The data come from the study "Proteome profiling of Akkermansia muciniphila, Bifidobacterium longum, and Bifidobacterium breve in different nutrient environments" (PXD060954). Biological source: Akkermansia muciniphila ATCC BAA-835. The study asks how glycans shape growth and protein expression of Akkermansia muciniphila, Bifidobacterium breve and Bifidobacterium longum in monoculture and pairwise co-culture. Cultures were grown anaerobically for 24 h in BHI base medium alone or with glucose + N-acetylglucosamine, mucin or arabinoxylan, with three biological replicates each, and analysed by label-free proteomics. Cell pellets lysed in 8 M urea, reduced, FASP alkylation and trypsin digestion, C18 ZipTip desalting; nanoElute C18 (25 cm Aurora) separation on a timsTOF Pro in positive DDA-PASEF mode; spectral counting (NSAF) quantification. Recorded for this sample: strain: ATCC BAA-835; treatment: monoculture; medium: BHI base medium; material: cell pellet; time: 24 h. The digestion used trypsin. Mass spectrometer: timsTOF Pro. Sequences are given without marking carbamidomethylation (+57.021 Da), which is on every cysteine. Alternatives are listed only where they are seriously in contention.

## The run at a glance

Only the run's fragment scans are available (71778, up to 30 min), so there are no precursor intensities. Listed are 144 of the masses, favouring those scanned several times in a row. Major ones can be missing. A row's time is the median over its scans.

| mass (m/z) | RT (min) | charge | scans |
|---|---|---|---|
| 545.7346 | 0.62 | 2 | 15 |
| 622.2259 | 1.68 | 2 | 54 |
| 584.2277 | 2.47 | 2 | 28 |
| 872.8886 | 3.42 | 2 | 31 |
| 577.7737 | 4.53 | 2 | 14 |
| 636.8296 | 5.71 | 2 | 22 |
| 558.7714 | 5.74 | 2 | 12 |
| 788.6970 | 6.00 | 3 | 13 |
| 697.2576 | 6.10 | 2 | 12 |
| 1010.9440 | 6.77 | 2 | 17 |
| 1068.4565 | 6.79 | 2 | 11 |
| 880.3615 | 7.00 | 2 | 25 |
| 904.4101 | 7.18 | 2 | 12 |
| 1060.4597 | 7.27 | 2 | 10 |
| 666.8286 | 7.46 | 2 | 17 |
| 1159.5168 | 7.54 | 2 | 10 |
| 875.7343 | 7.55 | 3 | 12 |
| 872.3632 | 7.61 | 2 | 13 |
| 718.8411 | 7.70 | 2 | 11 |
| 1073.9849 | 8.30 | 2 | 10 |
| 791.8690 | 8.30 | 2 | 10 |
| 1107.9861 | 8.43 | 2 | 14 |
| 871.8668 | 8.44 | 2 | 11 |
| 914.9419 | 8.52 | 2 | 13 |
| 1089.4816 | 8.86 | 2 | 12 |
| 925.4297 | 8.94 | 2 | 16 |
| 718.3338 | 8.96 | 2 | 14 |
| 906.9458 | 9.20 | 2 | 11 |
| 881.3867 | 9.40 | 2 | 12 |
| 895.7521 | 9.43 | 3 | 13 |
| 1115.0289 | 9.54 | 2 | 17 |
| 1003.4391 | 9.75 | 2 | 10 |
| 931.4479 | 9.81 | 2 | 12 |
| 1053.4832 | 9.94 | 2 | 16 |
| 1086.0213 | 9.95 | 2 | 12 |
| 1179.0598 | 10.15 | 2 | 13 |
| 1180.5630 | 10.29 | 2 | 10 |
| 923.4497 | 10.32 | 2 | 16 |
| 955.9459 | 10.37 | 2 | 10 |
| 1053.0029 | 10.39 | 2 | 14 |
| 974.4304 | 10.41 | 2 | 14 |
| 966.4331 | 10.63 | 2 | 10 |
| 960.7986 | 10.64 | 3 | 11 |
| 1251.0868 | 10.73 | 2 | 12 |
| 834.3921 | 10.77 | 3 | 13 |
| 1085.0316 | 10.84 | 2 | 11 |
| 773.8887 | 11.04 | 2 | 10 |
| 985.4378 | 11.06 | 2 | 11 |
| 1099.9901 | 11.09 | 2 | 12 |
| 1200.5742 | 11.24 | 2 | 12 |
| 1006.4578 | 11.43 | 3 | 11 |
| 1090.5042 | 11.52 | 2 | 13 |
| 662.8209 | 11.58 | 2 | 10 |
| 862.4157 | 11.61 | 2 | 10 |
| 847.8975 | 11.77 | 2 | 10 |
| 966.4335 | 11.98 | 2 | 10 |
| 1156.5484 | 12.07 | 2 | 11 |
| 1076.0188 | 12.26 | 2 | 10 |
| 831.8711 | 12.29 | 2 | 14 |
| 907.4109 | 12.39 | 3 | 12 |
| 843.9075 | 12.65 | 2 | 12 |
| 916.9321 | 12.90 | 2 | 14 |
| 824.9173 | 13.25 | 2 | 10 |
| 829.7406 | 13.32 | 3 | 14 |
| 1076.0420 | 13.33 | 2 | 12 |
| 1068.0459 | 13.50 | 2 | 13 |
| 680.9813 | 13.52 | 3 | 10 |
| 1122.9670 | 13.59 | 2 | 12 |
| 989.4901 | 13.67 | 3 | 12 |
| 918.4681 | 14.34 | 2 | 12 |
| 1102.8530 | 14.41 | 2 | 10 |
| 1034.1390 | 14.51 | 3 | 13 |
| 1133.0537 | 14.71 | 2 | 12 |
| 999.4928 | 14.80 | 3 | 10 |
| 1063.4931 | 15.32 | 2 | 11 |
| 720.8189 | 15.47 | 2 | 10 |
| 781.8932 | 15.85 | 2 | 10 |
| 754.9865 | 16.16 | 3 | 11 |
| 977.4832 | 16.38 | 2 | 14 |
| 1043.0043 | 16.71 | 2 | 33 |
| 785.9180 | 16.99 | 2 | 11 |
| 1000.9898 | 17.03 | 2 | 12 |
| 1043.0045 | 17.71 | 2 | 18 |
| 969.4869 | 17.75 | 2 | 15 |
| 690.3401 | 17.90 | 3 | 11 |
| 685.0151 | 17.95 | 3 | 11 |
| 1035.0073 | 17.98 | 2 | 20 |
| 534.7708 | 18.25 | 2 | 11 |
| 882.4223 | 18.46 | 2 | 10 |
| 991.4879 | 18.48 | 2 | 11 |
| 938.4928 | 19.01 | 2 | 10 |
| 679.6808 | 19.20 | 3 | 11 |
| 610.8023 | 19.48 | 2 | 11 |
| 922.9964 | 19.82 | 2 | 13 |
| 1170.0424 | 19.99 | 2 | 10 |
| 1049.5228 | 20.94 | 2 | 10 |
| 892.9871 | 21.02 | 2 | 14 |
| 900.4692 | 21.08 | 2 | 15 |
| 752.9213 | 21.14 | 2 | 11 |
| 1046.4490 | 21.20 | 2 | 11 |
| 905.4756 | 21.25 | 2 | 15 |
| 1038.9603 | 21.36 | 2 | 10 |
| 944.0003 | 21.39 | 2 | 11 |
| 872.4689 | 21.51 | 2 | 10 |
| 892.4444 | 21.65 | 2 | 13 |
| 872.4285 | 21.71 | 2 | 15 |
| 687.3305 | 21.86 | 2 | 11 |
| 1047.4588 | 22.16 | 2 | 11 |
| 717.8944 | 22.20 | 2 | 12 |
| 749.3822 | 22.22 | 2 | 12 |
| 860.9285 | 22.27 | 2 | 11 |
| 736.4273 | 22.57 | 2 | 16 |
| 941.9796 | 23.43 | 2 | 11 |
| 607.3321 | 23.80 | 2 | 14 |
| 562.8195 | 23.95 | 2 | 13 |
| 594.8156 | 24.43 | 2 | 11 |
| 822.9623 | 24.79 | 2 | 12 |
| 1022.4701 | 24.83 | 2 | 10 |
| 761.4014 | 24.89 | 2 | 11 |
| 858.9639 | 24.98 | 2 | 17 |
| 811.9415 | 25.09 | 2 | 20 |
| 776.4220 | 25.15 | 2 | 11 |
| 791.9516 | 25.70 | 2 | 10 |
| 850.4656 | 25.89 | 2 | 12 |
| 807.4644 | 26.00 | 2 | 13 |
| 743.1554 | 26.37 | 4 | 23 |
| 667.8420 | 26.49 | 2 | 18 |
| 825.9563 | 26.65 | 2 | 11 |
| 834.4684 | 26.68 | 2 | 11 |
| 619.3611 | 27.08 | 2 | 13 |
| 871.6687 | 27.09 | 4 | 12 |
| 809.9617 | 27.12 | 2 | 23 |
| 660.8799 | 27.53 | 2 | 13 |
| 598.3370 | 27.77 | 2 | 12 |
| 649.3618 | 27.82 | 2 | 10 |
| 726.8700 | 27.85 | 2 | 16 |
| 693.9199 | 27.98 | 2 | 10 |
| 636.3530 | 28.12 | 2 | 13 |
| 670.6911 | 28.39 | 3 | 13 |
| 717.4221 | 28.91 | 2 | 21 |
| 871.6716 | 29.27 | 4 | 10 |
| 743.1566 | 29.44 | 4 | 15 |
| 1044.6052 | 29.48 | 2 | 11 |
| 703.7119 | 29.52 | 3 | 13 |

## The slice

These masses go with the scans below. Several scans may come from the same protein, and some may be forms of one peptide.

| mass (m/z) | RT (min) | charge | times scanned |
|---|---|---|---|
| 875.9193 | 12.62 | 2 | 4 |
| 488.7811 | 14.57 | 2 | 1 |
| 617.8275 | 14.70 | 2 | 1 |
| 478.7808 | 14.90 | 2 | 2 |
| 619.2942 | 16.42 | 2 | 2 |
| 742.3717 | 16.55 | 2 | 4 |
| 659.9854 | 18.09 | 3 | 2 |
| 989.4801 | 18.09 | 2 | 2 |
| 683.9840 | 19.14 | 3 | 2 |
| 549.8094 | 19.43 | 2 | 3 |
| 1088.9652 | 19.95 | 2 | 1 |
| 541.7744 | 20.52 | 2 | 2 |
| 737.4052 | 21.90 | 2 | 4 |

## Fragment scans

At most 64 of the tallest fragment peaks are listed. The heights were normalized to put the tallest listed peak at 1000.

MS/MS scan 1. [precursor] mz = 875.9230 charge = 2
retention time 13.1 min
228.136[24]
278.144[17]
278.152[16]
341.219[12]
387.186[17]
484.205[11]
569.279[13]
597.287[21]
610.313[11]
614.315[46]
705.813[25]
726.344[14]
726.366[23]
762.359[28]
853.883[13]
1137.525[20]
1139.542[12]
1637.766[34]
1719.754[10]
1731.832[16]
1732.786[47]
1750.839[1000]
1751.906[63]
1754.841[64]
Ion assignments: {"y2 +MK": 278.152, "y6": 726.366, "y10": 1137.525, "y10++": 569.279, "y13++ +SGE": 705.813, "y14++ +L": 762.359, "y15 +N": 1637.766, "b2 +LN": 228.136, "b3 +L": 341.219, "b6 +SGE": 614.315, "b6-NH3": 597.287, "p": 1750.839}
First choice: LNLSGEPENAPDHVMK (0.90)
From: Uncharacterized protein (Amuc_0224, B2UMB8)

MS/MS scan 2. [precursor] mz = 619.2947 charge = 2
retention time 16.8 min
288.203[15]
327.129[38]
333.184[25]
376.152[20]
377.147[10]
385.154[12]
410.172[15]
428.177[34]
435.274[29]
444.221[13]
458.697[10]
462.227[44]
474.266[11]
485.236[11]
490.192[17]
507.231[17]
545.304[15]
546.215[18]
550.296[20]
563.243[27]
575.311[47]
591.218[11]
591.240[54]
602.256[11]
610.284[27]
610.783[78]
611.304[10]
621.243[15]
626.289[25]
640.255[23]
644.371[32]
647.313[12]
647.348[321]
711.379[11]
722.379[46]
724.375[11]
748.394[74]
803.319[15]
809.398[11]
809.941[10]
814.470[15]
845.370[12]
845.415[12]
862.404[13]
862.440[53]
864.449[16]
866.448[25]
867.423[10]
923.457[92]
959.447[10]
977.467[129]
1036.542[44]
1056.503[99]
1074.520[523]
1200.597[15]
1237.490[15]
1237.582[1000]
Ion assignments: {"y2 +LR": 288.203, "y3 +F": 435.274, "y4 +D": 550.296, "y5 +P": 647.348, "y6 +T": 748.394, "y7 +N": 862.440, "y8 +D": 977.467, "y9 +P": 1074.520, "b3 +YPD": 376.152, "b4 +N": 490.192, "b5 +T": 591.240, "b7 +PD": 803.319, "y7-NH3": 845.415, "y8-H2O": 959.447, "y9-H2O": 1056.503, "a5": 563.243, "p-H2O++": 610.284, "p-NH3++": 610.783, "p": 1237.582, "internal-PDN": 327.129, "internal-PDNT": 428.177, "internal-PDNTPD": 640.255}
First choice: YPDNTPDFLR (0.99)
From: protein-tyrosine-phosphatase (Amuc_2079, B2UPB7)
Apparently also in the isolation window: EALGGSFLETGR (2+, m/z 618.81): y4 462.227, y5 575.311, y6 722.379, y9 923.457, y10 1036.542

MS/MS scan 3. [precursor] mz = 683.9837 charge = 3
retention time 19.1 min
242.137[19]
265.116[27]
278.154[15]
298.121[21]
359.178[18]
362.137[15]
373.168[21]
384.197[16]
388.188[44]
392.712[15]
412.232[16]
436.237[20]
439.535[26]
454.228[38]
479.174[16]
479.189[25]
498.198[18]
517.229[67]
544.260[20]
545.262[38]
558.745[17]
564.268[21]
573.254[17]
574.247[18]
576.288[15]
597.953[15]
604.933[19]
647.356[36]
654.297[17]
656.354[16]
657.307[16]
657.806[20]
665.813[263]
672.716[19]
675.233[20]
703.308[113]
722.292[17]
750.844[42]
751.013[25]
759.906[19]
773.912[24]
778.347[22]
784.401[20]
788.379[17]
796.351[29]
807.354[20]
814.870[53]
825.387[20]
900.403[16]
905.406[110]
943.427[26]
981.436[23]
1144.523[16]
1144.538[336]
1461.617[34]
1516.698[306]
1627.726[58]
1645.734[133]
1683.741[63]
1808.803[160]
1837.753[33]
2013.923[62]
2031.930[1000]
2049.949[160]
Ion assignments: {"y6": 647.356, "y7 +H": 784.401, "y7++": 392.712, "y10++ +TDS": 544.260, "y11 +G": 1144.538, "y12++ +W": 665.813, "y13 +W": 1516.698, "y14 +E": 1645.734, "y15 +Y": 1808.803, "y7-NH3++": 384.197, "y11-NH3++": 564.268, "y12-NH3++": 657.307, "y14-H2O": 1627.726, "y14-NH3++": 814.870, "b3-NH3": 388.188, "b4-NH3": 517.229, "b5-NH3": 703.308, "b13-NH3++": 807.354, "b14-H2O": 1683.741, "b16-H2O++": 943.427, "p": 2049.949, "internal-WW": 373.168, "internal-YEW": 479.189, "y12-NH3++ isotope": 657.806}
First choice: QLYEWWGTDSHNIAMAK (0.99)
From: protein-tyrosine-phosphatase (Amuc_2079, B2UPB7)

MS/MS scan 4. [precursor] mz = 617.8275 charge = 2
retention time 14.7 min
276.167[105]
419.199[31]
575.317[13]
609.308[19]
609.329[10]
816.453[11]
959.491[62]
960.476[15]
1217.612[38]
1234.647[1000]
Ion assignments: {"y2 +TR": 276.167, "y5 +LAD": 575.317, "y7 +QL": 816.453, "b3 +RFD": 419.199, "b8": 959.491, "p-NH3++": 609.308, "p": 1234.647}
First choice: RFDQLLADTR (0.90)
From: protein-tyrosine-phosphatase (Amuc_2079, B2UPB7)

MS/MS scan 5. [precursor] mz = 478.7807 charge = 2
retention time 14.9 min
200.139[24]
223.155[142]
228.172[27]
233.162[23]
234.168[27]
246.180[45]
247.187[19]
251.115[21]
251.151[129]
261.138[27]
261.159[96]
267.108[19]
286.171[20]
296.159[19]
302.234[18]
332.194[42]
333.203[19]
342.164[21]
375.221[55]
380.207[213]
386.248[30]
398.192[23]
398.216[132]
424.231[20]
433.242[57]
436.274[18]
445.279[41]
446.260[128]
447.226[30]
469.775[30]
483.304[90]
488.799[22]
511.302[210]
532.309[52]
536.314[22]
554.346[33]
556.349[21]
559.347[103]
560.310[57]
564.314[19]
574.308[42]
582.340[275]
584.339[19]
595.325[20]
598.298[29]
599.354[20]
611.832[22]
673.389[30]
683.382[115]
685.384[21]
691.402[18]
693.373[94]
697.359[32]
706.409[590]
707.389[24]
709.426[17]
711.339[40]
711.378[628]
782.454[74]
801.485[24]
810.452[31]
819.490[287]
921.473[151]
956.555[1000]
Ion assignments: {"y2 +VK": 246.180, "y3 +E": 375.221, "y4 +A": 446.260, "y5 +L": 559.347, "y6 +F": 706.409, "y7 +L": 819.490, "b2 +HL": 251.151, "b3 +F": 398.216, "b4 +L": 511.302, "b5 +A": 582.340, "b6 +E": 711.378, "b7 +V": 810.452, "y2-H2O": 228.172, "y7-H2O": 801.485, "b3-H2O": 380.207, "b6-H2O": 693.373, "a2": 223.155, "a4": 483.304, "a5": 554.346, "a6": 683.382, "a7": 782.454, "p-H2O++": 469.775, "p": 956.555, "internal-LF-CO": 233.162, "internal-LF": 261.159, "internal-FLA": 332.194, "internal-LFLA": 445.279}
First choice: HLFLAEVK (0.99)
From: 4-diphosphocytidyl-2-C-methyl-D-erythritol kinase (ispE, B2URD5)

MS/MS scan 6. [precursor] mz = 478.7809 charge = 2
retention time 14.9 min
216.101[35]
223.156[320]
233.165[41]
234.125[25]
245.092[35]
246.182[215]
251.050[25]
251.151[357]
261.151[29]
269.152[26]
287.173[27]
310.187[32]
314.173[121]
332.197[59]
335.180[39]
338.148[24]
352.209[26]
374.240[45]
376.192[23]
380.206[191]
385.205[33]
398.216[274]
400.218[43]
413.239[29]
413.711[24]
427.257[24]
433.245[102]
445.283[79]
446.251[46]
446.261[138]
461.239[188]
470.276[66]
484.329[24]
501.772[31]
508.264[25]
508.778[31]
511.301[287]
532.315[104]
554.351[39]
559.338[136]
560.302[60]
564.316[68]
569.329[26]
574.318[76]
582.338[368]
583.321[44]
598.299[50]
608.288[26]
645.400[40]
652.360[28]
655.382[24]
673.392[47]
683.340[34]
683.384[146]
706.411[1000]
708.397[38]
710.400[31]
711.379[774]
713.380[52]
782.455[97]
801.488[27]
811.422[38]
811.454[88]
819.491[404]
The same precursor as scan 5 and at about the same time. Recurring here: that scan's b4, b5, b6, y2, y4, y5, y6 and y7.
Ion assignments: {"y2 +VK": 246.182, "y4 +AE": 446.261, "y5 +L": 559.338, "y6 +F": 706.411, "y7 +L": 819.491, "b2 +HL": 251.151, "b3 +F": 398.216, "b4 +L": 511.301, "b5 +A": 582.338, "b6 +E": 711.379, "y7-H2O": 801.488, "b3-H2O": 380.206, "a2": 223.156, "a6": 683.384, "internal-FLA": 332.197, "internal-LFL": 374.240, "internal-LAEV": 413.239, "internal-FLAE": 461.239}
First choice: HLFLAEVK (0.99)
From: 4-diphosphocytidyl-2-C-methyl-D-erythritol kinase (ispE, B2URD5)

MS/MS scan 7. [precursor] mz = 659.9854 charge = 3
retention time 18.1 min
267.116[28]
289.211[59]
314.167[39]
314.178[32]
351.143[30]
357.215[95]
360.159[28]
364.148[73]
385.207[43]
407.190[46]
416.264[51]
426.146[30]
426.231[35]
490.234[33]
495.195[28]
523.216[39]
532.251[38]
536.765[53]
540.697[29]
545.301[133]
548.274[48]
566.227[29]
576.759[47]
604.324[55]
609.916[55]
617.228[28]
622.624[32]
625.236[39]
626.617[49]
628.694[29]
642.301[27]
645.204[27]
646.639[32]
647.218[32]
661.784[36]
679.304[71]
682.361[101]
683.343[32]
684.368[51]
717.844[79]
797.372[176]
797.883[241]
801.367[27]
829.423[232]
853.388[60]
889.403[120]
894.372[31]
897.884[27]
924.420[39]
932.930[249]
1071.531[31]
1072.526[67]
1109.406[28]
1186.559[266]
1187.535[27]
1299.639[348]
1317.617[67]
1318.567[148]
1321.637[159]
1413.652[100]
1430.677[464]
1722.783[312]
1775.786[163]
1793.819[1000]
Ion assignments: {"y3 +QLR": 416.264, "y4 +E": 545.301, "y5 +H": 682.361, "y6 +F": 829.423, "y8 +NQ": 1071.531, "y9 +D": 1186.559, "y10 +L": 1299.639, "y11 +M": 1430.677, "y12++ +Y": 797.372, "y13 +E": 1722.783, "y14 +A": 1793.819, "y15++ +A": 932.930, "b4": 385.207, "b5 +Y": 548.274, "b6 +M": 679.304, "y11-NH3": 1413.652, "y13-NH3++": 853.388, "y14-H2O": 1775.786, "y15-NH3++": 924.420, "b8-H2O": 889.403, "a4": 357.215, "internal-MLD": 360.159, "internal-AEY": 364.148, "internal-YMLD": 523.216}
First choice: LAAEYMLDNQFHEQLR (0.99)
From: protein-tyrosine-phosphatase (Amuc_2079, B2UPB7)

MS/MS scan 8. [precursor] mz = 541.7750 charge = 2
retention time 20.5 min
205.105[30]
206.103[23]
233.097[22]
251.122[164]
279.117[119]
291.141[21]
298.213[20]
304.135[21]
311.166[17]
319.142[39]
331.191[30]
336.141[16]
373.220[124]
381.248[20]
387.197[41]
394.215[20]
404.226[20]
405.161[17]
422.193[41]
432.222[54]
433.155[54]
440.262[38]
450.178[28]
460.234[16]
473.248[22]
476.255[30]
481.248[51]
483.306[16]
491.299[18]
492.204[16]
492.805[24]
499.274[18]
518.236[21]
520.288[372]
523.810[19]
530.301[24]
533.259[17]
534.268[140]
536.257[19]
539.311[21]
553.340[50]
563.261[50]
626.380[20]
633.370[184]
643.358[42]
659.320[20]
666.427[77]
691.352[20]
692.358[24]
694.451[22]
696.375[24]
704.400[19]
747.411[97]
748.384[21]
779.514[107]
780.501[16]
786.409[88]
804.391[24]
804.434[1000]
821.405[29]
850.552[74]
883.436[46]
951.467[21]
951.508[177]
Ion assignments: {"y3 +TPR": 373.220, "y4 +F": 520.288, "y5 +L": 633.370, "y6 +N": 747.411, "y7 +G": 804.434, "y8 +F": 951.508, "y8++": 476.255, "b2 +MF": 279.117, "b3 +G": 336.141, "b4 +N": 450.178, "b5 +L": 563.261, "y7-NH3++": 394.215, "b4-NH3": 433.155, "a2": 251.122, "p-NH3++": 533.259, "internal-FGN": 319.142, "internal-FGNL": 432.222}
First choice: MFGNLFTPR (0.99)
From: protein-tyrosine-phosphatase (Amuc_2079, B2UPB7)
Apparently also in the isolation window: TMALLIPAPR (2+, m/z 541.82): b2 233.097, y4 440.262, b5 530.301, y6 666.427, y7 779.514, y8 850.552

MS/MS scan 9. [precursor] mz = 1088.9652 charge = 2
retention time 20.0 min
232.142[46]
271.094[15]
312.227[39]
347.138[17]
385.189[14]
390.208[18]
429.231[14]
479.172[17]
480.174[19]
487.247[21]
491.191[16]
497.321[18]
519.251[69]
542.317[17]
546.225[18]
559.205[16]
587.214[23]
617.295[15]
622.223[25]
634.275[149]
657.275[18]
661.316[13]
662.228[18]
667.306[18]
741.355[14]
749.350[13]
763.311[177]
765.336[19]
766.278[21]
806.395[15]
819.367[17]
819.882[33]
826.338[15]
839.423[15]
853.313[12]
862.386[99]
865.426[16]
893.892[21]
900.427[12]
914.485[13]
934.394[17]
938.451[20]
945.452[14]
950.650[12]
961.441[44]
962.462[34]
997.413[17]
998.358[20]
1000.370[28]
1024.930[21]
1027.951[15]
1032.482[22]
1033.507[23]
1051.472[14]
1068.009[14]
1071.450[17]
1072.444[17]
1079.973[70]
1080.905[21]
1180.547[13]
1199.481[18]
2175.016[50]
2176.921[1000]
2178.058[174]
Ion assignments: {"y2 +GR": 232.142, "y4 +GT": 390.208, "y5 +E": 519.251, "y6 +D": 634.275, "y7 +E": 763.311, "y8 +V": 862.386, "y9 +V": 961.441, "y10 +A": 1032.482, "y18++": 893.892, "y20++ +MM": 1024.930, "b7": 622.223, "b9 +GS": 766.278, "b11 +TM": 998.358, "y21-H2O++": 1051.472, "p-H2O++": 1079.973, "p": 2176.921}
First choice: GAMMSGSGSTMFAVVEDEGTGR (0.99)
From: 4-diphosphocytidyl-2-C-methyl-D-erythritol kinase (ispE, B2URD5)

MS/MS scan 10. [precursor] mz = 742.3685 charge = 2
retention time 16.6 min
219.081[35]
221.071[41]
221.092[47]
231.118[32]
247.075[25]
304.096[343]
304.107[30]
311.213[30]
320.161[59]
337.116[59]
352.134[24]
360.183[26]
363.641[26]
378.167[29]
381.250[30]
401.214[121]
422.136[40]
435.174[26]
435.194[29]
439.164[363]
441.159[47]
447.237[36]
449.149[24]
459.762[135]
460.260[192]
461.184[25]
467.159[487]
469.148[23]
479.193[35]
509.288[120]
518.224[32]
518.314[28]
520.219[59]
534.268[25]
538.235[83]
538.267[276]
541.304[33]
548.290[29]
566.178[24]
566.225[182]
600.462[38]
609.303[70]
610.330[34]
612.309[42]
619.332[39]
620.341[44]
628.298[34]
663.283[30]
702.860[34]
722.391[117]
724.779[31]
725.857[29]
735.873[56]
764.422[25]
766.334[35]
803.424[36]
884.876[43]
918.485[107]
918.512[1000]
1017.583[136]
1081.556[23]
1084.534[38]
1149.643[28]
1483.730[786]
Ion assignments: {"y3 +PER": 401.214, "y4 +H": 538.267, "y5 +A": 609.303, "y6 +L": 722.391, "y8 +PV": 918.512, "y8++": 459.762, "y9 +V": 1017.583, "y9++": 509.288, "y11++ +GY": 619.332, "b2 +DM": 247.075, "b3 +G": 304.096, "b4 +Y": 467.159, "b5 +V": 566.225, "b6 +P": 663.283, "y11-H2O++": 610.330, "b4-H2O": 449.149, "a2": 219.081, "a4": 439.164, "a5": 538.235, "p": 1483.730, "internal-GY": 221.092, "internal-GYV": 320.161, "internal-MGY": 352.134, "internal-PVLA": 381.250, "internal-AHPE": 435.194}
First choice: DMGYVPVLAHPER (0.99)
From: protein-tyrosine-phosphatase (Amuc_2079, B2UPB7)

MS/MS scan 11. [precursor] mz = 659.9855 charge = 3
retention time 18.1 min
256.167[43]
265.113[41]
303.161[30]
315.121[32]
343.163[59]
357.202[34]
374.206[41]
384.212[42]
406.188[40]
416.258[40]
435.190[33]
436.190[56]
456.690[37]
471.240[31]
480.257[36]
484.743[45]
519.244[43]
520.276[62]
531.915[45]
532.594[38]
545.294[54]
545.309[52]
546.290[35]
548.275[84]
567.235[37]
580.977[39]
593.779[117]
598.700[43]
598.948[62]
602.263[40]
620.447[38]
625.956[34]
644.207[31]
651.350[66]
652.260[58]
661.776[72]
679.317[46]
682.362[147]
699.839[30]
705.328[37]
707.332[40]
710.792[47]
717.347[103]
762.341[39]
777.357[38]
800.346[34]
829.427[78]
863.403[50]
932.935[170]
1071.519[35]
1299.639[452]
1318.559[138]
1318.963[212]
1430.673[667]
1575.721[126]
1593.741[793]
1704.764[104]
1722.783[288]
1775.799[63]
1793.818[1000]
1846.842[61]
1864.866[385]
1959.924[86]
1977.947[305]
The same precursor as scan 7 and at about the same time. The peaks in common include scan 7's y5, y6, y8, y10, y11, y13, y14 and y15++.
Ion assignments: {"y3 +QLR": 416.258, "y4 +E": 545.309, "y5 +H": 682.362, "y6 +F": 829.427, "y8 +NQ": 1071.519, "y9++ +D": 593.779, "y10 +L": 1299.639, "y11 +M": 1430.673, "y12 +Y": 1593.741, "y13 +E": 1722.783, "y14 +A": 1793.818, "y15 +A": 1864.866, "y15++": 932.935, "b3 +LAA": 256.167, "b5 +EY": 548.275, "b6 +M": 679.317, "y11-NH3++": 707.332, "y12-H2O": 1575.721, "y13-H2O": 1704.764, "y14-H2O": 1775.799, "y15-H2O": 1846.842, "a5": 520.276, "p": 1977.947, "internal-LDN": 343.163}
First choice: LAAEYMLDNQFHEQLR (0.99)
From: protein-tyrosine-phosphatase (Amuc_2079, B2UPB7)

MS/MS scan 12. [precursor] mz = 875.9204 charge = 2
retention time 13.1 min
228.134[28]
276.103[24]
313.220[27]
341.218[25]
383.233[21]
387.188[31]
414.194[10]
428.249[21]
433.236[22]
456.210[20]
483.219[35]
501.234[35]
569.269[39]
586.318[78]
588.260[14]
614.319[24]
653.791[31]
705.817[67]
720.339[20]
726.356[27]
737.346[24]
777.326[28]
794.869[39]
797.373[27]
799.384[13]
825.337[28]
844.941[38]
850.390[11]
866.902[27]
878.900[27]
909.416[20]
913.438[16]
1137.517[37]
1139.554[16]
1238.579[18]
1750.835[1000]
Same precursor as scan 1 and at about the same time. The peaks in common include scan 1's b2, b3, b6, y6, y10, y10++ and y13++.
Ion assignments: {"y6": 726.356, "y10": 1137.517, "y10++": 569.269, "y13++ +SGE": 705.817, "b2 +LN": 228.134, "b3 +L": 341.218, "b4 +S": 428.249, "b6 +GE": 614.319, "b14++": 737.346, "y12-NH3++": 653.791, "a3": 313.220, "a6": 586.318, "p": 1750.835}
First choice: LNLSGEPENAPDHVMK (0.90)
From: Uncharacterized protein (Amuc_0224, B2UMB8)

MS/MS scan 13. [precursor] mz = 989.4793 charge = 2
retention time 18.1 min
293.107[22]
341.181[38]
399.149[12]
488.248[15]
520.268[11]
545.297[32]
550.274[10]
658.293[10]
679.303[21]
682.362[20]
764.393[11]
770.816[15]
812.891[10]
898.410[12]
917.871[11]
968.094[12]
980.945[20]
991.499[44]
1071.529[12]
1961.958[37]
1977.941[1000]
The same neutral mass as scan 11, at another charge and at about the same time. Recurring here: scan 11's b6, y4, y5 and y8.
Ion assignments: {"y4": 545.297, "y5 +H": 682.362, "y8 +NQF": 1071.529, "b6": 679.303, "p-NH3++": 980.945, "p": 1977.941}
First choice: LAAEYMLDNQFHEQLR (0.90)
From: protein-tyrosine-phosphatase (Amuc_2079, B2UPB7)

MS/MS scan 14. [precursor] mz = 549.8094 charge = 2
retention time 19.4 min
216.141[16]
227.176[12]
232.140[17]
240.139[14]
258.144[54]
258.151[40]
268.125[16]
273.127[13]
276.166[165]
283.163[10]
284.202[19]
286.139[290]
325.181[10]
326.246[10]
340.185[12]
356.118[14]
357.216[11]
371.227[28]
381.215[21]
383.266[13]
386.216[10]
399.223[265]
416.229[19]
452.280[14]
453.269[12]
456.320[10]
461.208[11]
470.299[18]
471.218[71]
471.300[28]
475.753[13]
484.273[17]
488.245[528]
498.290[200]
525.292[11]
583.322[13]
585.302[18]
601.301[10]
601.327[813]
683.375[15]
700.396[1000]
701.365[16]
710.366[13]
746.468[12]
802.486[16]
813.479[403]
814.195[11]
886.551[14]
Ion assignments: {"y2 +TR": 276.166, "y4 +PD": 488.245, "y5 +I": 601.327, "y6 +V": 700.396, "y7 +L": 813.479, "b3 +DGL": 286.139, "b4 +L": 399.223, "b5 +V": 498.290, "y4-NH3": 471.218, "y5-H2O": 583.322, "y6-NH3": 683.375, "b3-H2O": 268.125, "b4-H2O": 381.215, "a3": 258.144, "a4": 371.227, "a5": 470.299, "internal-LL": 227.176, "internal-GLLV": 383.266}
First choice: DGLLVIPDTR (0.99)
From: Uncharacterized protein (Amuc_0224, B2UMB8)

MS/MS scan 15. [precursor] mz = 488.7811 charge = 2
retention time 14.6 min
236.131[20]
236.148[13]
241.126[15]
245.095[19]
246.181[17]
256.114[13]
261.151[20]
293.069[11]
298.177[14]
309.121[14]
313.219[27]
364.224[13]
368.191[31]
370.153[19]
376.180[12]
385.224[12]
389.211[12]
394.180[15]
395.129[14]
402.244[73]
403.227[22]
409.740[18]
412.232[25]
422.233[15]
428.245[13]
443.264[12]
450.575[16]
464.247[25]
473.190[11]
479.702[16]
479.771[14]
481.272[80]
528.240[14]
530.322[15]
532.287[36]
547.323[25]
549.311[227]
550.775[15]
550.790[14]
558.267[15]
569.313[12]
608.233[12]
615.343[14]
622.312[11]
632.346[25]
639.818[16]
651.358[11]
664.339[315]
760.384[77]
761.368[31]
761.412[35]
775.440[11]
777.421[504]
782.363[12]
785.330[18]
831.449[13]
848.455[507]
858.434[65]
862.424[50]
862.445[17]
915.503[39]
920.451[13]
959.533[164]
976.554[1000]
Ion assignments: {"y3 +LNR": 402.244, "y4 +F": 549.311, "y5 +D": 664.339, "y6 +L": 777.421, "y6++": 389.211, "y7 +A": 848.455, "b3 +KAL": 313.219, "b4 +D": 428.245, "y3-NH3": 385.224, "y4-NH3": 532.287, "y6-NH3": 760.384, "p-H2O++": 479.771, "p": 976.554}
First choice: KALDFLNR (0.99)
From: Uncharacterized protein (Amuc_0224, B2UMB8)

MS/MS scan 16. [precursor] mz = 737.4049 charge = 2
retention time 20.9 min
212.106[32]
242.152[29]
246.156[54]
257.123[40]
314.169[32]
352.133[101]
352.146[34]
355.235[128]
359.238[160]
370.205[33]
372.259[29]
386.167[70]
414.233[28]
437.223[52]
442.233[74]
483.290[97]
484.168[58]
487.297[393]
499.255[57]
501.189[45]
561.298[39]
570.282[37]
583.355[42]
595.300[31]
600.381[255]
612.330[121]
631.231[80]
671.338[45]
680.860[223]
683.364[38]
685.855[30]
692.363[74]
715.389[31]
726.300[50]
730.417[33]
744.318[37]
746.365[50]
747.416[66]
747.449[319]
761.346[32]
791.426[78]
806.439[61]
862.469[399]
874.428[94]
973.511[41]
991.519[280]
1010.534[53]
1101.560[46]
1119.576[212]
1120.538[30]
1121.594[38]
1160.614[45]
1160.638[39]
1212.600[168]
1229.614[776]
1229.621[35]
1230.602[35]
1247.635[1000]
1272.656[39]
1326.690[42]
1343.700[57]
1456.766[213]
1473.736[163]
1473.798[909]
Ion assignments: {"y2 +AR": 246.156, "y3 +L": 359.238, "y4 +Q": 487.297, "y5 +L": 600.381, "y6 +F": 747.449, "y7 +D": 862.469, "y8 +E": 991.519, "y9 +Q": 1119.576, "y10 +Q": 1247.635, "y11++ +L": 680.860, "b3 +LLQ": 355.235, "b4 +Q": 483.290, "b5 +E": 612.330, "b7 +DF": 874.428, "y5-NH3": 583.355, "y6-NH3": 730.417, "y8-H2O": 973.511, "y9-H2O": 1101.560, "y10-H2O": 1229.621, "y10-NH3": 1230.602, "y11-NH3": 1343.700, "p": 1473.798, "internal-LQ": 242.152, "internal-QQ": 257.123, "internal-LQQ": 370.205, "internal-QQE": 386.167, "internal-QQED": 501.189}
First choice: LLQQEDFLQLAR (0.99)
From: protein-tyrosine-phosphatase (Amuc_2079, B2UPB7)

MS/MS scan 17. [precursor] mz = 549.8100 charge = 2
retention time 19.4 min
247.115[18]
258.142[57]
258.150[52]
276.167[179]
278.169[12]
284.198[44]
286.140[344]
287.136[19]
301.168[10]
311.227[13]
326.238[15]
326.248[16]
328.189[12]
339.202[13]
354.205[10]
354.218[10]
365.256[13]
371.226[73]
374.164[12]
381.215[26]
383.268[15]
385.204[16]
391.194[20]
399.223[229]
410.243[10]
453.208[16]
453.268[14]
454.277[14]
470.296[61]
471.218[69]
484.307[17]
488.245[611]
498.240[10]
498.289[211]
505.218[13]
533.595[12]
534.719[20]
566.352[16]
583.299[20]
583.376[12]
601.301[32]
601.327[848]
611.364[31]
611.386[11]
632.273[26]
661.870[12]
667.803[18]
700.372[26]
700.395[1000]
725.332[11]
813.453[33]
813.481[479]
Same precursor as scan 14 and at about the same time. Recurring here: that scan's b3, b4, b5, y2, y4, y5, y6 and y7.
Ion assignments: {"y2 +TR": 276.167, "y3 +D": 391.194, "y4 +P": 488.245, "y5 +I": 601.327, "y5++": 301.168, "y6 +V": 700.395, "y7 +L": 813.481, "b3 +DGL": 286.140, "b4 +L": 399.223, "b5 +V": 498.289, "y3-NH3": 374.164, "y4-NH3": 471.218, "b4-H2O": 381.215, "a3": 258.142, "a4": 371.226, "a5": 470.296, "internal-GLL": 284.198}
First choice: DGLLVIPDTR (0.99)
From: Uncharacterized protein (Amuc_0224, B2UMB8)

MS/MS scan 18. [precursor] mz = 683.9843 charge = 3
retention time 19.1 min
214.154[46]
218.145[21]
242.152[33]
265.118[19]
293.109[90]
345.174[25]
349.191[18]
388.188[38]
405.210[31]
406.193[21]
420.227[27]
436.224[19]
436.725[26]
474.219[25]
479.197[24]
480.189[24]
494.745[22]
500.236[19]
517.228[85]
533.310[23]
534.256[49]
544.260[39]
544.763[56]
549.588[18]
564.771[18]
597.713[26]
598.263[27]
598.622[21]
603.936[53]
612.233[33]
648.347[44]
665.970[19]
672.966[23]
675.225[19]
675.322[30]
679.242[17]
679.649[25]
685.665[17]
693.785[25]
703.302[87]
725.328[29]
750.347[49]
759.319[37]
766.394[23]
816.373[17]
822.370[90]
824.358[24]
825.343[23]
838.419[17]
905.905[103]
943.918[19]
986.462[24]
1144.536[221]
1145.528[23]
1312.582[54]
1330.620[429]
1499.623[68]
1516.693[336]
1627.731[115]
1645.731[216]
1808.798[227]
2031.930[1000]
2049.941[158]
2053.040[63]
Same precursor as scan 3 and at about the same time. Recurring here: scan 3's y10++, y11, y13, y14 and y15.
Ion assignments: {"y3 +MAK": 349.191, "y4 +A": 420.227, "y5 +I": 533.310, "y8++ +SHN": 436.224, "y9 +D": 986.462, "y10++ +T": 544.260, "y11 +G": 1144.536, "y12 +W": 1330.620, "y13 +W": 1516.693, "y14 +E": 1645.731, "y15 +Y": 1808.798, "b2 +QL": 242.152, "b3 +Y": 405.210, "b4 +E": 534.256, "b12++": 759.319, "y13-NH3++": 750.347, "y14-H2O": 1627.731, "b3-NH3": 388.188, "b4-NH3": 517.228, "b5-NH3": 703.302, "b11-NH3++": 693.785, "b12-H2O": 1499.623, "b16-NH3++": 943.918, "a2": 214.154, "p": 2049.941, "internal-YE-CO": 265.118, "internal-YE": 293.109, "internal-LYE": 406.193}
First choice: QLYEWWGTDSHNIAMAK (0.99)
From: protein-tyrosine-phosphatase (Amuc_2079, B2UPB7)

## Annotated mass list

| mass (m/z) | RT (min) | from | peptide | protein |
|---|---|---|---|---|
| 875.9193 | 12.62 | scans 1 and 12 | LNLSGEPENAPDHVMK | Uncharacterized protein (B2UMB8) |
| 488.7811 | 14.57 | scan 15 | KALDFLNR | Uncharacterized protein (B2UMB8) |
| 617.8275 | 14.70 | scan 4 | RFDQLLADTR | protein-tyrosine-phosphatase (B2UPB7) |
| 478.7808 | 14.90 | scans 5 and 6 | HLFLAEVK | ispE |
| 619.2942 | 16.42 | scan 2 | YPDNTPDFLR | protein-tyrosine-phosphatase (B2UPB7) |
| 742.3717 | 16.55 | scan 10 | DMGYVPVLAHPER | protein-tyrosine-phosphatase (B2UPB7) |
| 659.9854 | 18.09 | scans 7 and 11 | LAAEYMLDNQFHEQLR | protein-tyrosine-phosphatase (B2UPB7) |
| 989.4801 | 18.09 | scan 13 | LAAEYMLDNQFHEQLR | protein-tyrosine-phosphatase (B2UPB7) |
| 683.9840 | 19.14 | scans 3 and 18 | QLYEWWGTDSHNIAMAK | protein-tyrosine-phosphatase (B2UPB7) |
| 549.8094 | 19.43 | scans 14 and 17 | DGLLVIPDTR | Uncharacterized protein (B2UMB8) |
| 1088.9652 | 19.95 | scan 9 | GAMMSGSGSTMFAVVEDEGTGR | ispE |
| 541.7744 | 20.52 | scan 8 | MFGNLFTPR | protein-tyrosine-phosphatase (B2UPB7) |
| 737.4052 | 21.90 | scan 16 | LLQQEDFLQLAR | protein-tyrosine-phosphatase (B2UPB7) |

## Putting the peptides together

- Scans 1, 12, 14, 15 and 17: 3 peptides of Uncharacterized protein (Amuc_0224, B2UMB8). These scans cover residues 79-94, 163-172 and 181-188 of its 193 residues.
- Scans 2, 3, 4, 7, 8, 10, 11, 13, 16 and 18: 7 peptides of protein-tyrosine-phosphatase (Amuc_2079, B2UPB7). These scans cover residues 1-9, 65-74, 76-85, 93-108, 142-154, 158-169 and 201-217 of its 223 residues.
- Scans 5, 6 and 9: 2 peptides of 4-diphosphocytidyl-2-C-methyl-D-erythritol kinase (ispE, B2URD5). These scans cover residues 216-223 and 234-255 of its 282 residues.